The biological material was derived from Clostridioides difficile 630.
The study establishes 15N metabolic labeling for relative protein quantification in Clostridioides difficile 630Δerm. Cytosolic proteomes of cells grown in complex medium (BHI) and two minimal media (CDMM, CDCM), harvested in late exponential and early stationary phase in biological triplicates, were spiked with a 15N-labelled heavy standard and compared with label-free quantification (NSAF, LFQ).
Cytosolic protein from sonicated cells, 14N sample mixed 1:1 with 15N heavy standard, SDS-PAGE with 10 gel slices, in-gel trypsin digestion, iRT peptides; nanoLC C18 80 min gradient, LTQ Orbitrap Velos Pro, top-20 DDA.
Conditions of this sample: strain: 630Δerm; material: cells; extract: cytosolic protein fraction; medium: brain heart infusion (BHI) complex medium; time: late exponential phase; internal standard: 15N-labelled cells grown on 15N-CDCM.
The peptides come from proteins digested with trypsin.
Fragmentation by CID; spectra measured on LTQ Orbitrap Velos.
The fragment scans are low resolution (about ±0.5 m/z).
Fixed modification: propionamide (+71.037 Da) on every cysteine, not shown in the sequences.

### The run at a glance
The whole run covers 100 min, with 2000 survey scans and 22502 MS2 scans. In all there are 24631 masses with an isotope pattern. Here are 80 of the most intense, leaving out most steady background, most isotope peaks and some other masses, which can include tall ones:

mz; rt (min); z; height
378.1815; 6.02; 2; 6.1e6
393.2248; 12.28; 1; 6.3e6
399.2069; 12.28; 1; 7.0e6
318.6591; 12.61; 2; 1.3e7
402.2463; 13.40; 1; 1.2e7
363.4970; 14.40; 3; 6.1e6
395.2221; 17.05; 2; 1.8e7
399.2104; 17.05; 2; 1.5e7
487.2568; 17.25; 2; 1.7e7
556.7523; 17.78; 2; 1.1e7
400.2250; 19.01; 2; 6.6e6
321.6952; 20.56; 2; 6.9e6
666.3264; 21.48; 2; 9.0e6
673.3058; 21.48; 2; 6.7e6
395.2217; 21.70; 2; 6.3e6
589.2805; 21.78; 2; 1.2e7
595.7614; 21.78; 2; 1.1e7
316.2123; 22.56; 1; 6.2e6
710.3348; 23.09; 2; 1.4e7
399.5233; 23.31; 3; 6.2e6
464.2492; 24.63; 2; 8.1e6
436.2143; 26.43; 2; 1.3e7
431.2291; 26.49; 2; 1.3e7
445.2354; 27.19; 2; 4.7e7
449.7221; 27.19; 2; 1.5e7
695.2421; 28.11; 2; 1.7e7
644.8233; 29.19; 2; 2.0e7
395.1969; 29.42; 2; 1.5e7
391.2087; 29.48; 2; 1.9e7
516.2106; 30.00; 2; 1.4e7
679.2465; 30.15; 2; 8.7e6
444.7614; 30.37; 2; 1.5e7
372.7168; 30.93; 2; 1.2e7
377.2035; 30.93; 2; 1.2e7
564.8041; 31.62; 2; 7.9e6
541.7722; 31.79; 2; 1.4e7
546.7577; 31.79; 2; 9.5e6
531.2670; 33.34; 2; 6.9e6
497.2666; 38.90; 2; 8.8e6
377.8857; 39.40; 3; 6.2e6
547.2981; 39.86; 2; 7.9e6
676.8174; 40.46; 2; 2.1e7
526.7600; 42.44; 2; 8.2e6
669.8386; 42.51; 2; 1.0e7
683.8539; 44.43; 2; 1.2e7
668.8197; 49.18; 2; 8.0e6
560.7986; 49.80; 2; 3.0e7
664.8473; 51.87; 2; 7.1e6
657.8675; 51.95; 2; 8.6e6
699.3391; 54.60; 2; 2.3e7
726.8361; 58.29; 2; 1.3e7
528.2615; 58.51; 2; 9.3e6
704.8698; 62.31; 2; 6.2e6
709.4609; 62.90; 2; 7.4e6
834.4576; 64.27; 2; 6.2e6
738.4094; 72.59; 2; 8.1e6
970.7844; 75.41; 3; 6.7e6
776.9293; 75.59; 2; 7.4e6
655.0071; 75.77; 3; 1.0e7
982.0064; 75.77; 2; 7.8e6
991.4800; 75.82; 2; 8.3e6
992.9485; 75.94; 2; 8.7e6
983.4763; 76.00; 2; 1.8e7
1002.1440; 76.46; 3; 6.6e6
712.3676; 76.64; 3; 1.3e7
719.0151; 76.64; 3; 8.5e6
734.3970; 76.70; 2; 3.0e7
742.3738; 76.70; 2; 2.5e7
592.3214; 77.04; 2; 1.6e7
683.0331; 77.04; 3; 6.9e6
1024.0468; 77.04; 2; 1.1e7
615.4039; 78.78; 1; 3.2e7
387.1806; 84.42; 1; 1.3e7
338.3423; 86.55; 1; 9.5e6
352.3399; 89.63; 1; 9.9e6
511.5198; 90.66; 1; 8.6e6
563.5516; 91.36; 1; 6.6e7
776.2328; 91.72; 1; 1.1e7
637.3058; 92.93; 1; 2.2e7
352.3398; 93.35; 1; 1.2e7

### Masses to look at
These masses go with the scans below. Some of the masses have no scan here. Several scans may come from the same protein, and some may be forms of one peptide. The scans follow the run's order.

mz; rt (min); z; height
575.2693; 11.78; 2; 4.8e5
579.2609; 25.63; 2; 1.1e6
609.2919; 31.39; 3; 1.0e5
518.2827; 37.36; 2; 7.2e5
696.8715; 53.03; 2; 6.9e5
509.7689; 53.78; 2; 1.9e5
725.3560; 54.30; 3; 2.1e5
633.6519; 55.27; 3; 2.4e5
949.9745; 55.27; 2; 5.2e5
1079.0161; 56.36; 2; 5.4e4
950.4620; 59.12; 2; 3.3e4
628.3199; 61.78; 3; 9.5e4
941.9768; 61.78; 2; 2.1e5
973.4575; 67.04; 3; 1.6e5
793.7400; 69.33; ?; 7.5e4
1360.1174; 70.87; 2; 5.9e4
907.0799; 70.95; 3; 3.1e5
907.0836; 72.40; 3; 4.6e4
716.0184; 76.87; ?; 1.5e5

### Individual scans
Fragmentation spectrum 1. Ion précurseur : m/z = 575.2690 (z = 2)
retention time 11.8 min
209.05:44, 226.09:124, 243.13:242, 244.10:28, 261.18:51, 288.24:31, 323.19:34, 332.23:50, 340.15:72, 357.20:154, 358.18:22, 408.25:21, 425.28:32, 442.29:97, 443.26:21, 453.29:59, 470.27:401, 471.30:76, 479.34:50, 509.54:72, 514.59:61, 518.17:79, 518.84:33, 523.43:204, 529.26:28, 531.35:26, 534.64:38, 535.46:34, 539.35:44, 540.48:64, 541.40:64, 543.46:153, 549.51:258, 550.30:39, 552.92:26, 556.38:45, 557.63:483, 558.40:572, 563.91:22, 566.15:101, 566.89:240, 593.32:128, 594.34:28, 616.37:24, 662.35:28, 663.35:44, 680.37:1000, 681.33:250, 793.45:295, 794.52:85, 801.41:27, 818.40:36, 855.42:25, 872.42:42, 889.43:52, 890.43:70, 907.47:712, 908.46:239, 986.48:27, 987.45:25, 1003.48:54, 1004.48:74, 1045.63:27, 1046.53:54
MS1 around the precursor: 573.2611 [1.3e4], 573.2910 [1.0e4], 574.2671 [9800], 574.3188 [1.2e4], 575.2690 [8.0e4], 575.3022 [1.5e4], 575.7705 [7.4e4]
First choice: NQNISNM(ox)ANK
Estimated confidence: firm
Source protein: ABC-type transport system, oligopeptide-family solute-binding protein (appA, Q183A6)
Fragment ions:
  680.37 y6
  907.47 y8
  470.27 b4
  793.45 y7
  681.33 y6 M+1
  243.13 b2
  908.46 y8 M+1
  357.20 b3
  593.32 y5
  226.09 b2-17
  566.15 precursor-18(2+)
  442.29 a4
  794.52 y7 M+1
  471.30 b4 M+1
  340.15 b3-17
  890.43 y8-17
  453.29 b4-17
  1003.48 b9
  261.18 y2
  479.34 y4
  332.23 y3
  663.35 y6-17
  539.35 b5-18
  872.42 b8-17
  818.40 b7
  594.34 y5 M+1
  662.35 y6-18
  986.48 b9-17
  801.41 b7-17
  358.18 b3 M+1

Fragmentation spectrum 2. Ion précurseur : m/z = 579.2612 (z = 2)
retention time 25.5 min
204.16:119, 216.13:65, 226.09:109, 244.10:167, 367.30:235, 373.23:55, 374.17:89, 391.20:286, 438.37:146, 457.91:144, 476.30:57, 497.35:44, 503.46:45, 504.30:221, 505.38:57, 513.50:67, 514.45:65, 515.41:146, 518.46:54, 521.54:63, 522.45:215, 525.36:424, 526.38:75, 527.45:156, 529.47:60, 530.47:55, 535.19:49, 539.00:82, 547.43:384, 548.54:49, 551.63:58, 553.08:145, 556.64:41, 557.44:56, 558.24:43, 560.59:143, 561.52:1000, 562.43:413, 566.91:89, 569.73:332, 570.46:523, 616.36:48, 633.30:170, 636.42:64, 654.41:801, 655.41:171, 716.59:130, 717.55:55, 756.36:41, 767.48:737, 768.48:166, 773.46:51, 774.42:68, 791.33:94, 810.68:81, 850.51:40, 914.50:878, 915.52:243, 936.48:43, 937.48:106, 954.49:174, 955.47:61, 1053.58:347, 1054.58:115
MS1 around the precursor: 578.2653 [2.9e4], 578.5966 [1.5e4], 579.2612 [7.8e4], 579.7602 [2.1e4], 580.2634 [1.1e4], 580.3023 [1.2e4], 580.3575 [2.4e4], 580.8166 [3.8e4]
First choice: NEM(ox)IESAYGK
Estimated confidence: firm
Source protein: ABC-type transport system, oligopeptide-family solute-binding protein (appA, Q183A6)
Fragment ions:
  914.50 y8
  654.41 y6
  767.48 y7
  570.46 precursor-18(2+)
  525.36 y5
  391.20 b3
  915.52 y8 M+1
  367.30 y3
  504.30 b4
  522.45 y9(2+)
  954.49 b8
  655.41 y6 M+1
  633.30 b5
  244.10 b2
  768.48 y7 M+1
  438.37 y4
  457.91 y8(2+)
  204.16 y2
  226.09 b2-18
  937.48 b8-17
  791.33 b7
  374.17 b3-17
  526.38 y5 M+1
  774.42 b7-17
  216.13 a2
  636.42 y6-18
  955.47 b8 M+1
  476.30 a4
  505.38 b4 M+1
  373.23 b3-18
  773.46 b7-18
  616.36 b5-17
  936.48 b8-18

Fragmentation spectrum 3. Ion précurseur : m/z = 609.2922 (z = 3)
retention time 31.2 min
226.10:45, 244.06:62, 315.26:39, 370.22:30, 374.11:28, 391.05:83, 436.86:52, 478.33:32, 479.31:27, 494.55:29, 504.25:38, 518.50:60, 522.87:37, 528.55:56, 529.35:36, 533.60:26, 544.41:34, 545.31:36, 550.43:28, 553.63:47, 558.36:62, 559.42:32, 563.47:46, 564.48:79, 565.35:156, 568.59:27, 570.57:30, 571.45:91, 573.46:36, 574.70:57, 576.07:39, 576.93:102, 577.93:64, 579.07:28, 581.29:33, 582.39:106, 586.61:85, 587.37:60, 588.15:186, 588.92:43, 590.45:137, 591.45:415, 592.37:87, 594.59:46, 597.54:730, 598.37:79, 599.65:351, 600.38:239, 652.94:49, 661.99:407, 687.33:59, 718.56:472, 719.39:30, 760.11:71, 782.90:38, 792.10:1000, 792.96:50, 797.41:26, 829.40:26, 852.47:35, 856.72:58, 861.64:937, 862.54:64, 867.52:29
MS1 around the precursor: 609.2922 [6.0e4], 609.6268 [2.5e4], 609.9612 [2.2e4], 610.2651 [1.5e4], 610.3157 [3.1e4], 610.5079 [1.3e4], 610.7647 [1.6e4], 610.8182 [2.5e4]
Relative to scan 2, the neutral mass is about 668.35 Da heavier. Recurring here: that scan's b2, b3 and b4. Shifted by that mass, divided by the ion's charge: that scan's y8(2+) to 792.10 (y15(2+) here).
First choice: NEM(ox)IESAYGKEGSVPAK
Estimated confidence: firm
Source protein: ABC-type transport system, oligopeptide-family solute-binding protein (appA, Q183A6)
Fragment ions:
  792.10 y15(2+)
  597.54 y12(2+)
  718.56 y14(2+)
  661.99 y13(2+)
  571.45 y16(3+)
  391.05 b3
  558.36 y6
  244.06 b2
  687.33 y7
  226.10 b2-18
  315.26 y3
  504.25 b4

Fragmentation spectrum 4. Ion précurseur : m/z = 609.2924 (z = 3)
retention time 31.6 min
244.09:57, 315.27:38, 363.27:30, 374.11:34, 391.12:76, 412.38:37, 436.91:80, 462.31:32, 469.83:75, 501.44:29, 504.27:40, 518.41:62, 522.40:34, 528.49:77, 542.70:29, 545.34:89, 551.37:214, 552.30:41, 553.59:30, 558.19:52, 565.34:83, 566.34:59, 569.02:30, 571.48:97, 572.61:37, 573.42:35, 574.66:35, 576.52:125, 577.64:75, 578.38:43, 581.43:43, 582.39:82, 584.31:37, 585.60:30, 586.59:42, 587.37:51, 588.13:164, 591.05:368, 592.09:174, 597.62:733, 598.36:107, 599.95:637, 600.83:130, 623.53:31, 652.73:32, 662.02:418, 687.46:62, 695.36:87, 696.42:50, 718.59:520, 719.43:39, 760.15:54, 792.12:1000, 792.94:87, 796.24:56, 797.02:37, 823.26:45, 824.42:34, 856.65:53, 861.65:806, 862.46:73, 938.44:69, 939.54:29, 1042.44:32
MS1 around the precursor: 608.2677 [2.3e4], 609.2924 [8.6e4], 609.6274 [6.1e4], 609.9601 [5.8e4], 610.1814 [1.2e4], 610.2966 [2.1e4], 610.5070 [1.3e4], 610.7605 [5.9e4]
Same precursor as scan 3 and at about the same time. The peaks in common include that scan's y3, y6, y7, y12(2+), y13(2+), y14(2+), y15(2+) and y16(3+).
First choice: NEM(ox)IESAYGKEGSVPAK
Estimated confidence: firm
Source protein: ABC-type transport system, oligopeptide-family solute-binding protein (appA, Q183A6)
Fragment ions:
  792.12 y15(2+)
  597.62 y12(2+)
  718.59 y14(2+)
  662.02 y13(2+)
  571.48 y16(3+)
  436.91 y9(2+)
  391.12 b3
  518.41 y10(2+)
  687.46 y7
  244.09 b2
  856.65 y16(2+)
  558.19 y6
  504.27 b4
  315.27 y3
  374.11 b3-17
  501.44 y5

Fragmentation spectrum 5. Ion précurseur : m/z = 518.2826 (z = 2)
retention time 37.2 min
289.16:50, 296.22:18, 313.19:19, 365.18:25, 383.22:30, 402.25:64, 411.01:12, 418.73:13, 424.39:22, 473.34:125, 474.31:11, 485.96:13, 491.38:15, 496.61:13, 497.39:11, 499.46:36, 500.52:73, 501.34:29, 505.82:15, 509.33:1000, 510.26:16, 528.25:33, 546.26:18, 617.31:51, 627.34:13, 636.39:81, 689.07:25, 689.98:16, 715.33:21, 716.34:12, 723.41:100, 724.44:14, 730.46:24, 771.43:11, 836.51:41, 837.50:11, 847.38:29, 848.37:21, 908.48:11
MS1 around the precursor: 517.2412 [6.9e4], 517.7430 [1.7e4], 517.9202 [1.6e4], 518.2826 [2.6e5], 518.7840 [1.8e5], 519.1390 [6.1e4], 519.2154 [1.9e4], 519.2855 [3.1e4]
First choice: QALSYALNR
Estimated confidence: firm
Source protein: ABC-type transport system, oligopeptide-family solute-binding protein (appA, Q183A6)
Fragment ions:
  509.33 precursor-18(2+)
  473.34 y4
  723.41 y6
  636.39 y5
  402.25 y3
  617.31 b6-17
  289.16 y2
  836.51 y7
  383.22 b4-17
  730.46 b7-17
  724.44 y6 M+1
  837.50 y7 M+1
  474.31 y4 M+1

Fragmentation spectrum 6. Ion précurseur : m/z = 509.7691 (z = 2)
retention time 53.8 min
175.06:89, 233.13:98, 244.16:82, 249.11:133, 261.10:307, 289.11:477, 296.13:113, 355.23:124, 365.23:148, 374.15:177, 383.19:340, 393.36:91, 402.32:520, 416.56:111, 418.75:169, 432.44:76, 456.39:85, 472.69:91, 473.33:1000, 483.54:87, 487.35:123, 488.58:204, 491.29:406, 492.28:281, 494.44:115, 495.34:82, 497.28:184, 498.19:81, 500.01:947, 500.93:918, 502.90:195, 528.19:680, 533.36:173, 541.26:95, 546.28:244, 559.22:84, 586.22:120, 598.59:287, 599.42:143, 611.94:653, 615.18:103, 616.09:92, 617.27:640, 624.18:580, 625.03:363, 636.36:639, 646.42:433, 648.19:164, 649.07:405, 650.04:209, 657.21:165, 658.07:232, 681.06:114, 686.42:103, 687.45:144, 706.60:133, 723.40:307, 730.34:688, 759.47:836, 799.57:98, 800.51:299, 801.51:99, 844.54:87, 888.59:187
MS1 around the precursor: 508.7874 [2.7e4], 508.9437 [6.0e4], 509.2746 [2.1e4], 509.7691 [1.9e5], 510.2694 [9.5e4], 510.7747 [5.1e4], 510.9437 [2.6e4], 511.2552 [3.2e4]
Compared with scan 5, this peptide measures about 17.03 Da lighter. Shared peaks include that scan's y2, y3, y4, y5 and y6.
First choice: (pyro)-QALSYALNR
Estimated confidence: firm
Source protein: ABC-type transport system, oligopeptide-family solute-binding protein (appA, Q183A6)
Fragment ions:
  473.33 y4
  730.34 b7
  617.27 b6
  636.36 y5
  402.32 y3
  289.11 y2
  383.19 b4
  723.40 y6
  546.28 b5
  418.75 y7(2+)
  365.23 b4-18
  355.23 a4
  296.13 b3
  175.06 y1
  844.54 b8

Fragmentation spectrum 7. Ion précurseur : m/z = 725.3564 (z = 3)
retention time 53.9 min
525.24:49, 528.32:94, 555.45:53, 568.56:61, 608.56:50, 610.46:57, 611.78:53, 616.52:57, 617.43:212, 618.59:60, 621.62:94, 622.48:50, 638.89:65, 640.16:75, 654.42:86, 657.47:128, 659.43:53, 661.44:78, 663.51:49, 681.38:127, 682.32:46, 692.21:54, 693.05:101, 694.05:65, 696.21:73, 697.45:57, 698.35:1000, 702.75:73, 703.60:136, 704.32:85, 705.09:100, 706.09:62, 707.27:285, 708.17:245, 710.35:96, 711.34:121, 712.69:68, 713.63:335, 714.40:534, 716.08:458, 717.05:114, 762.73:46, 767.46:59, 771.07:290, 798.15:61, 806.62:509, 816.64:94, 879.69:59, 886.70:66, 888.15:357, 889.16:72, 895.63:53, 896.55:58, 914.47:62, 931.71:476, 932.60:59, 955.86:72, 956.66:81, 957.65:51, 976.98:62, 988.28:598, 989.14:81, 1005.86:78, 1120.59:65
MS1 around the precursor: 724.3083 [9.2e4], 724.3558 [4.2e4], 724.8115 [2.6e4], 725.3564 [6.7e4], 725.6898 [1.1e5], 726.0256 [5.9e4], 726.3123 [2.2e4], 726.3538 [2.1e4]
Relative to scan 2, this peptide measures about 1016.54 Da heavier. Shared peaks include scan 2's y5, y6, y7 and y8.
First choice: QALSYALNRNEM(ox)IESAYGK
Estimated confidence: firm
Source protein: ABC-type transport system, oligopeptide-family solute-binding protein (appA, Q183A6)
Fragment ions:
  988.28 y17(2+)
  714.40 y12(2+)
  806.62 y14(2+)
  931.71 y16(2+)
  888.15 y15(2+)
  771.07 y13(2+)
  617.43 b6-17
  657.47 y11(2+)
  816.64 b14-18(2+)
  621.62 y16(3+) or b11-18(2+)
  654.42 y6
  704.32 b12(2+)
  914.47 y8
  618.59 b6-17 M+1
  767.46 y7
  525.24 y5

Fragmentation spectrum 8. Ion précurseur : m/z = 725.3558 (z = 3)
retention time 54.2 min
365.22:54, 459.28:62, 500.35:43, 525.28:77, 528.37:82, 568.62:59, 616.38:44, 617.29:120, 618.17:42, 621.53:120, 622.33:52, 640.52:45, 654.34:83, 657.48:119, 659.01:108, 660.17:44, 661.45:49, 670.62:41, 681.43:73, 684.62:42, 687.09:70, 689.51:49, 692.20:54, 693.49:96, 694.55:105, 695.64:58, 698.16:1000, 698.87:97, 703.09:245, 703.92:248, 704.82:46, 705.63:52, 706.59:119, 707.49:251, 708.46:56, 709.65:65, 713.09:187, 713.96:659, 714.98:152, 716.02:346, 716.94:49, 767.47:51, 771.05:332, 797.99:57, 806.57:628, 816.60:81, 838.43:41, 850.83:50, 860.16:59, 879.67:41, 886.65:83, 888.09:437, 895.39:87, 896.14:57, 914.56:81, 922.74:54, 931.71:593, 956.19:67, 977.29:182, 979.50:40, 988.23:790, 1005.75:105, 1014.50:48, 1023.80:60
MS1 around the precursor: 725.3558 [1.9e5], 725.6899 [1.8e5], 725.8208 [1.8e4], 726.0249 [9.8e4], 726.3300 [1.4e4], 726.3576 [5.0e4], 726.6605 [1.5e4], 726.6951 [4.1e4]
Same precursor as scan 7 and at about the same time. Shared peaks include scan 7's y7, y8, y11(2+), y13(2+), y14(2+), y15(2+), y16(2+) and y17(2+).
First choice: QALSYALNRNEM(ox)IESAYGK
Estimated confidence: firm
Source protein: ABC-type transport system, oligopeptide-family solute-binding protein (appA, Q183A6)
Fragment ions:
  988.23 y17(2+)
  806.57 y14(2+)
  931.71 y16(2+)
  888.09 y15(2+)
  771.05 y13(2+)
  617.29 b6-17
  621.53 y16(3+)
  657.48 y11(2+)
  659.01 y17(3+)
  1005.75 b18-18(2+)
  895.39 b16-18(2+)
  654.34 y6
  816.60 b14-18(2+)
  914.56 y8
  525.28 y5
  767.47 y7
  616.38 b6-18
  618.17 b6-17 M+1

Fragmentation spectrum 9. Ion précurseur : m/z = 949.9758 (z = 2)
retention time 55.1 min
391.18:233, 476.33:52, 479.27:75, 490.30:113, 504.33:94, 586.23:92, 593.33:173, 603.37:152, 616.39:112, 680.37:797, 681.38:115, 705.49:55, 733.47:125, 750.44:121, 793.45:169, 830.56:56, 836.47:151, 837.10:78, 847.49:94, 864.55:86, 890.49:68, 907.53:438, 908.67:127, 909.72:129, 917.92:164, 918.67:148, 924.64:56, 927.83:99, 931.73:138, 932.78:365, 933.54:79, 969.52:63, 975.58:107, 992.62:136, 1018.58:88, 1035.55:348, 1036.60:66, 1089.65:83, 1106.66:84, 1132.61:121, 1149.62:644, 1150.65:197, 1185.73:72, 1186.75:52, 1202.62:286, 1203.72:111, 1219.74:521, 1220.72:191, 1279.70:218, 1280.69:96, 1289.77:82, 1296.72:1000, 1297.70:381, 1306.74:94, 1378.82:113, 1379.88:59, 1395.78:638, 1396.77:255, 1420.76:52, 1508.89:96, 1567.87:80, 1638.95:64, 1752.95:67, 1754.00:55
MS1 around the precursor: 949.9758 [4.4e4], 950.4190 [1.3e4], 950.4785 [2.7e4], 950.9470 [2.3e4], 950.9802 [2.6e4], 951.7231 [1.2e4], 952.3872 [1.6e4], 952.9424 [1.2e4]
Compared with scan 1, the neutral mass is about 749.41 Da heavier. Shared peaks include that scan's y4, y5, y6, y7 and y8. Shifted by that mass: scan 1's b2 to 992.62 (b8 here), b3 to 1106.66 (b9 here), b4 to 1219.74 (b10 here), b7 to 1567.87 (b13 here), b9 to 1752.95 (b15 here).
First choice: LNYIVFNQNISNM(ox)ANK
Estimated confidence: firm
Source protein: ABC-type transport system, oligopeptide-family solute-binding protein (appA, Q183A6)
Fragment ions:
  1296.72 y11
  680.37 y6
  1149.62 y10
  1395.78 y12
  1219.74 b10
  907.53 y8
  1297.70 y11 M+1
  1035.55 y9
  1202.62 b10-17
  1396.77 y12 M+1
  391.18 b3
  1279.70 y11-17
  1150.65 y10 M+1
  1220.72 b10 M+1
  593.33 y5
  793.45 y7
  603.37 b5
  836.47 y14(2+) or a7
  992.62 b8
  908.67 y8 M+1
  733.47 b6-17
  1132.61 y10-17
  750.44 b6
  681.38 y6 M+1
  1203.72 b10-17 M+1
  975.58 b8-17
  1508.89 y13
  1280.69 y11-17 M+1
  1306.74 b11
  847.49 b7-17
  504.33 b4
  1018.58 y9-17
  864.55 b7
  1106.66 b9
  1089.65 b9-17
  1289.77 b11-17
  1567.87 b13
  479.27 y4
  890.49 y8-17
  1752.95 b15
  1036.60 y9 M+1
  1638.95 b14
  1754.00 b15 M+1
  476.33 a4
  1420.76 b12

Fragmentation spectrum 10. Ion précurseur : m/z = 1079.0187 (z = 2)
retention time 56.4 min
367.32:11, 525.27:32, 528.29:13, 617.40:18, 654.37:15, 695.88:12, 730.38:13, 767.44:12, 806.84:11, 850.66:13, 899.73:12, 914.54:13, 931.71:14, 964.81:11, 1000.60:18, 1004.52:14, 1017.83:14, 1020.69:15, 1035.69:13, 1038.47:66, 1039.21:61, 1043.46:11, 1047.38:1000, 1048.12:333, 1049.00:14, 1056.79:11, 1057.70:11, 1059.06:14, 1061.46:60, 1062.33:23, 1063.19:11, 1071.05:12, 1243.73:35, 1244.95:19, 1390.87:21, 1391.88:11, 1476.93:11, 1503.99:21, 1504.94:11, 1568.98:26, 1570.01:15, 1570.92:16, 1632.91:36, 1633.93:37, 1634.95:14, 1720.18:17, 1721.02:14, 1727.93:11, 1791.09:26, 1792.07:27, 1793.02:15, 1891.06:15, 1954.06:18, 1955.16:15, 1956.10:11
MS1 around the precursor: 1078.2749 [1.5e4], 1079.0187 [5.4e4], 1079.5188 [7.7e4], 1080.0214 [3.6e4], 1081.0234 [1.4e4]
Compared with scan 2, the neutral mass is about 999.51 Da heavier. Shared peaks include scan 2's y5. Shifted by that mass: that scan's b2 to 1243.73 (b11 here), b3 to 1390.87 (b12 here), b4 to 1503.99 (b13 here), b5 to 1632.91 (b14 here), b7 to 1791.09 (b16 here).
First choice: (pyro)-QALSYALNRNEM(ox)IESAYGK
Estimated confidence: good
Source protein: ABC-type transport system, oligopeptide-family solute-binding protein (appA, Q183A6)
Fragment ions:
  1633.93 b14 M+1
  1632.91 b14
  1243.73 b11
  525.27 y5
  1792.07 b16 M+1
  1791.09 b16
  1390.87 b12
  1503.99 b13
  1504.94 b13 M+1
  1391.88 b12 M+1

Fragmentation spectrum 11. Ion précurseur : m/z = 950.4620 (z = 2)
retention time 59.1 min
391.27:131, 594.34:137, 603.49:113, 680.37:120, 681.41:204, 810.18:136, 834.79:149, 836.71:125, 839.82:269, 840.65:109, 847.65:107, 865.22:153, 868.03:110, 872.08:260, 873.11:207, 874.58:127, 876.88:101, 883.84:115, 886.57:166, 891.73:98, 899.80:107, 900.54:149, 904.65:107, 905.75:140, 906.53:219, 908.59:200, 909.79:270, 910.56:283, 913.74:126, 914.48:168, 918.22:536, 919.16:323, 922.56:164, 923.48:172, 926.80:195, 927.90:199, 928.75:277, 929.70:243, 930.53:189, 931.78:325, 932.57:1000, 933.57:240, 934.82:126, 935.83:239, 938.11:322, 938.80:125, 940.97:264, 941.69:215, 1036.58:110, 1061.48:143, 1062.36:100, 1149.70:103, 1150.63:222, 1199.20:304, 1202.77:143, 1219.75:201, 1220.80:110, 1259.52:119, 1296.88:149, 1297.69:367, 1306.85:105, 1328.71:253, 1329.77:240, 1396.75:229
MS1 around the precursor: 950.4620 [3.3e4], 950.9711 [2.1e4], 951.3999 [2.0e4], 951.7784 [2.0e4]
First choice: LNYIVFNQNISNM(ox)AN(deam)K
Estimated confidence: tentative
Alternative assignments: LNYIVFNQNISN(deam)M(ox)ANK, speculative
Source protein: ABC-type transport system, oligopeptide-family solute-binding protein (appA, Q183A6)
Fragment ions (top candidate):
  1297.69 y11
  1396.75 y12
  1150.63 y10
  941.69 precursor-18(2+)
  681.41 y6
  1219.75 b10
  908.59 y8
  1202.77 b10-17
  594.34 y5
  391.27 b3
  603.49 b5
  1220.80 b10 M+1
  1036.58 y9
  1306.85 b11

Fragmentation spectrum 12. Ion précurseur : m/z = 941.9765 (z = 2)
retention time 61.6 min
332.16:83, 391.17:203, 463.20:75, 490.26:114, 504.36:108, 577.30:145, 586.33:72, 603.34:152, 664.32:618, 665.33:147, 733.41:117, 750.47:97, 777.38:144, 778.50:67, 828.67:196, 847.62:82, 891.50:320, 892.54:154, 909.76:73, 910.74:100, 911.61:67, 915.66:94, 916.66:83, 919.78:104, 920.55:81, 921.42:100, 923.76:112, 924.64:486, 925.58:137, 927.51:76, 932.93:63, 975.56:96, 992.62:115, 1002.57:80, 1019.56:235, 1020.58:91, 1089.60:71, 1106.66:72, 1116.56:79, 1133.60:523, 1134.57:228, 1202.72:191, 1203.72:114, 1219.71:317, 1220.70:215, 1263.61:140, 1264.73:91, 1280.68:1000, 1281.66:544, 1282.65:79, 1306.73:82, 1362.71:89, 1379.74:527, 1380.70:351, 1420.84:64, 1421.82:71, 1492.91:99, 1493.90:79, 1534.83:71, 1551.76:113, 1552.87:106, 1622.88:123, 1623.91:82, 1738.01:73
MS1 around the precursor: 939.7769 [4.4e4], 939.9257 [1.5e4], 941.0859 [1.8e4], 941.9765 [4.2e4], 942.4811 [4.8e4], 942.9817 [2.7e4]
Against scan 9, this peptide measures about 16.00 Da lighter. Shared peaks include that scan's b4, b5, b6, b8, b9, b10, b11 and b12. Moved by the same mass: that scan's b13 to 1551.76, b14 to 1622.88, y4 to 463.20, y5 to 577.30, y6 to 664.32.
First choice: LNYIVFNQNISNMANK
Estimated confidence: firm
Source protein: ABC-type transport system, oligopeptide-family solute-binding protein (appA, Q183A6)
Fragment ions:
  1280.68 y11
  664.32 y6
  1281.66 y11 M+1
  1379.74 y12
  1133.60 y10
  1380.70 y12 M+1
  891.50 y8
  1219.71 b10
  1019.56 y9
  1134.57 y10 M+1
  1220.70 b10 M+1
  391.17 b3
  828.67 y14(2+)
  1202.72 b10-17
  892.54 y8 M+1
  603.34 b5
  665.33 y6 M+1
  577.30 y5
  777.38 y7
  1263.61 y11-17
  1622.88 b14
  733.41 b6-17
  992.62 b8
  1203.72 b10-17 M+1
  1551.76 b13
  504.36 b4
  1552.87 b13 M+1
  1492.91 y13
  750.47 b6
  975.56 b8-17
  1020.58 y9 M+1
  1264.73 y11-17 M+1
  1362.71 y12-17
  332.16 y3
  1306.73 b11
  847.62 b7-17
  1623.91 b14 M+1
  1002.57 y9-17
  1493.90 y13 M+1
  1116.56 y10-17
  463.20 y4
  586.33 b5-17
  1106.66 b9
  1089.60 b9-17
  1421.82 b12 M+1
  1534.83 b13-17
  778.50 y7 M+1
  1420.84 b12
  932.93 precursor-18(2+)

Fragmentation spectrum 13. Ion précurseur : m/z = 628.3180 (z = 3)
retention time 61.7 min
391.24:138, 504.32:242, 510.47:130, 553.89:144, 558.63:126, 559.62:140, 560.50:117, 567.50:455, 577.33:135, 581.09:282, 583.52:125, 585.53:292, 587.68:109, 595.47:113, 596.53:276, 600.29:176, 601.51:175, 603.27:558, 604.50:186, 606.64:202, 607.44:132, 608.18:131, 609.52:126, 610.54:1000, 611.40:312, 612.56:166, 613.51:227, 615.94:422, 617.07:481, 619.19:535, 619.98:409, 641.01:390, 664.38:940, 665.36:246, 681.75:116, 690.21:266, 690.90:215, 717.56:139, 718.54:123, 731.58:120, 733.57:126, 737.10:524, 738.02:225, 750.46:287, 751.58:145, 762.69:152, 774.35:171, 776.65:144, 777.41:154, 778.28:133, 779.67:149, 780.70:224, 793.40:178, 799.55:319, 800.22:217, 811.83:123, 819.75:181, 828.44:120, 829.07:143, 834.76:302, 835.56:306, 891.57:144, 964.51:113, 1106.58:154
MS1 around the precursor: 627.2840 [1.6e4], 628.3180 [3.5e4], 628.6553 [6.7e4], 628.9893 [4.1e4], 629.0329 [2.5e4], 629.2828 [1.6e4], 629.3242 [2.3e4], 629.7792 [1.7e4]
The same neutral mass as scan 12, at another charge and at about the same time. The peaks in common include scan 12's b5, b6, b9, y5, y6, y7, y8 and y14(2+).
First choice: LNYIVFNQNISNMANK
Estimated confidence: firm
Source protein: ABC-type transport system, oligopeptide-family solute-binding protein (appA, Q183A6)
Fragment ions:
  610.54 b10(2+)
  664.38 y6
  603.27 b5
  567.50 y10(2+)
  641.01 y11(2+)
  750.46 b6
  665.36 y6 M+1
  504.32 b4
  1106.58 b9
  777.41 y7
  751.58 b6 M+1
  776.65 b13(2+)
  891.57 y8
  553.89 b9(2+)
  391.24 b3
  577.33 y5
  510.47 y9(2+)
  828.44 y14(2+)

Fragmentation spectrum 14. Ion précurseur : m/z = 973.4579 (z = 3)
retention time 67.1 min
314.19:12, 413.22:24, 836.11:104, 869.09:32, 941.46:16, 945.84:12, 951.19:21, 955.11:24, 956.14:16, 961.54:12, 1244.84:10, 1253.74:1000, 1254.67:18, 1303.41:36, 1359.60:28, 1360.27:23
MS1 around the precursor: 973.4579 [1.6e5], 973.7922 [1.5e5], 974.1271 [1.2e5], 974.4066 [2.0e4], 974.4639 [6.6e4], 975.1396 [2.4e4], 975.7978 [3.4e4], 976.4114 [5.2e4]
First choice: SILVPEADFYTEEGVEGYDQDTNKAK
Estimated confidence: tentative
Source protein: ABC-type transport system, oligopeptide-family solute-binding protein (appA, Q183A6), if the peptide is right
Fragment ions:
  1253.74 y22(2+)
  836.11 y22(3+)
  1303.41 y23(2+)
  869.09 y23(3+)
  1359.60 y24(2+)
  413.22 b4
  314.19 b3

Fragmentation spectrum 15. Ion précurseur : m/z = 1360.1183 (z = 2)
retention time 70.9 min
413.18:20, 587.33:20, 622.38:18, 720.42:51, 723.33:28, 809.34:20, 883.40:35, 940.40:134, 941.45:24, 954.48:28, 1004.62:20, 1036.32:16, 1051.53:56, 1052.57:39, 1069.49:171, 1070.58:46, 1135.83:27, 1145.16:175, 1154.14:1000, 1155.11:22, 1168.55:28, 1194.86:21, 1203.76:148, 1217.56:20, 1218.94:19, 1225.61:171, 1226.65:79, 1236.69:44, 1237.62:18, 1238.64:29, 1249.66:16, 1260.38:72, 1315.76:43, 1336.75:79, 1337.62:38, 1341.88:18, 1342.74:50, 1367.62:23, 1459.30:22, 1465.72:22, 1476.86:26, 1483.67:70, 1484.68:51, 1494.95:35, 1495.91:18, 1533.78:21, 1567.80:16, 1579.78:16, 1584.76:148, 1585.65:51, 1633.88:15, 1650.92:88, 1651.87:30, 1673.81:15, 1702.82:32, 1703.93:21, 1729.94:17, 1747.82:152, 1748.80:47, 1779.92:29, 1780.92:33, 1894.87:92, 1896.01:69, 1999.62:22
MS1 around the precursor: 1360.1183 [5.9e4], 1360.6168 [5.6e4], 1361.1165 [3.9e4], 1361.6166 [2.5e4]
First choice: SILVPEADFYTEEGVEGYDQDTNK
Estimated confidence: firm
Source protein: ABC-type transport system, oligopeptide-family solute-binding protein (appA, Q183A6)
Fragment ions:
  1154.14 y20(2+)
  1145.16 y20-18(2+)
  1069.49 y9
  1225.61 y11
  1747.82 y15
  1203.76 y21(2+)
  1584.76 y14
  940.40 y8
  1894.87 y16
  1650.92 b15
  1336.75 y12-18
  1226.65 y11 M+1
  1483.67 y13
  1896.01 y16 M+1
  1051.53 y9-18
  720.42 y6
  1585.65 y14 M+1
  1484.68 y13 M+1
  1748.80 y15 M+1
  1070.58 y9 M+1
  1236.69 b11
  883.40 y7
  1494.95 b13
  1780.92 b16 M+1
  1651.87 b15 M+1
  1779.92 b16
  954.48 b9-18
  1168.55 y10
  1135.83 b10
  1476.86 b13-18
  941.45 y8 M+1
  1465.72 y13-18
  1533.78 b14-18
  587.33 y5-18
  1237.62 b11 M+1
  1495.91 b13 M+1

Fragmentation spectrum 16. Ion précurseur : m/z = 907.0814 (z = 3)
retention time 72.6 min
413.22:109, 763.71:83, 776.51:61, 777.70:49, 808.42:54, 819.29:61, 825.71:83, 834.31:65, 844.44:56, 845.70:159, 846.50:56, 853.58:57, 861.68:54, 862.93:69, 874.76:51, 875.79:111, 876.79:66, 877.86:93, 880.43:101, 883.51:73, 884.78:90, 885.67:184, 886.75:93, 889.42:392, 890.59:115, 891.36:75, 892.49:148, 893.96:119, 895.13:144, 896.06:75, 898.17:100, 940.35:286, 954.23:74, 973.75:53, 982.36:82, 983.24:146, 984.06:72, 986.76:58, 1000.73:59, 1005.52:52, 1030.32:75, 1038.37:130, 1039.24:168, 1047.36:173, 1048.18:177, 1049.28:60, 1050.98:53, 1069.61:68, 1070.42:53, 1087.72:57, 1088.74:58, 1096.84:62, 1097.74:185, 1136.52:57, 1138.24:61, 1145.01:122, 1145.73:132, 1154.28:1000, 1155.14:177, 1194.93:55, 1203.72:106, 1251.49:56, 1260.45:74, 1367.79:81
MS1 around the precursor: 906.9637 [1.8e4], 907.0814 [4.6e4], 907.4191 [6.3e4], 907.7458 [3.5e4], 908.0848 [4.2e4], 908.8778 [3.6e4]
Same neutral mass as scan 15, in a different charge state, but 2 min later. Recurring here: scan 15's y7, y8, y9, y20(2+) and y21(2+).
First choice: SILVPEADFYTEEGVEGYDQDTNK
Estimated confidence: good
Source protein: ABC-type transport system, oligopeptide-family solute-binding protein (appA, Q183A6)
Fragment ions:
  1154.28 y20(2+)
  940.35 y8
  1145.01 y20-18(2+)
  413.22 b4
  1203.72 y21(2+)
  825.71 b15(2+) or b8
  883.51 y7
  1069.61 y9
  776.51 b14(2+)
  1000.73 b18(2+)
  1070.42 y9 M+1
  1005.52 y17(2+)

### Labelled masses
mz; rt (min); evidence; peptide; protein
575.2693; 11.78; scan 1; NQNISNM(ox)ANK; appA
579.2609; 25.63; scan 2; NEM(ox)IESAYGK; appA
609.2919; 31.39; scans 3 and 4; NEM(ox)IESAYGKEGSVPAK; appA
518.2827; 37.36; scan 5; QALSYALNR; appA
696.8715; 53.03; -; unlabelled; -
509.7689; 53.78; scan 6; (pyro)-QALSYALNR; appA
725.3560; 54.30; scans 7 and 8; QALSYALNRNEM(ox)IESAYGK; appA
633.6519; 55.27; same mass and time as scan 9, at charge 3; LNYIVFNQNISNM(ox)ANK; appA
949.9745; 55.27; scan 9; LNYIVFNQNISNM(ox)ANK; appA
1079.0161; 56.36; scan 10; (pyro)-QALSYALNRNEM(ox)IESAYGK; appA
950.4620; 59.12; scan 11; LNYIVFNQNISNM(ox)AN(deam)K (site uncertain); appA
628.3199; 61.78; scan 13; LNYIVFNQNISNMANK; appA
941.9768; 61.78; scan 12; LNYIVFNQNISNMANK; appA
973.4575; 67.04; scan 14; SILVPEADFYTEEGVEGYDQDTNKAK (uncertain); appA, if the peptide is right
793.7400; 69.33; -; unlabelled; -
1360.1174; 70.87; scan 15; SILVPEADFYTEEGVEGYDQDTNK; appA
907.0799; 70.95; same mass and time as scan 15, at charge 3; SILVPEADFYTEEGVEGYDQDTNK; appA
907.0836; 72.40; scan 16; SILVPEADFYTEEGVEGYDQDTNK; appA
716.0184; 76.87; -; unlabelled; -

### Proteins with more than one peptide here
- Scans 1, 2, 3, 4, 5, 6, 7, 8, 9, 10, 11, 12, 13, 15 and 16: 7 peptides of ABC-type transport system, oligopeptide-family solute-binding protein (appA, Q183A6). These scans cover residues 278-293 and 297-346 of its 519 residues. Scan 14 may belong here too.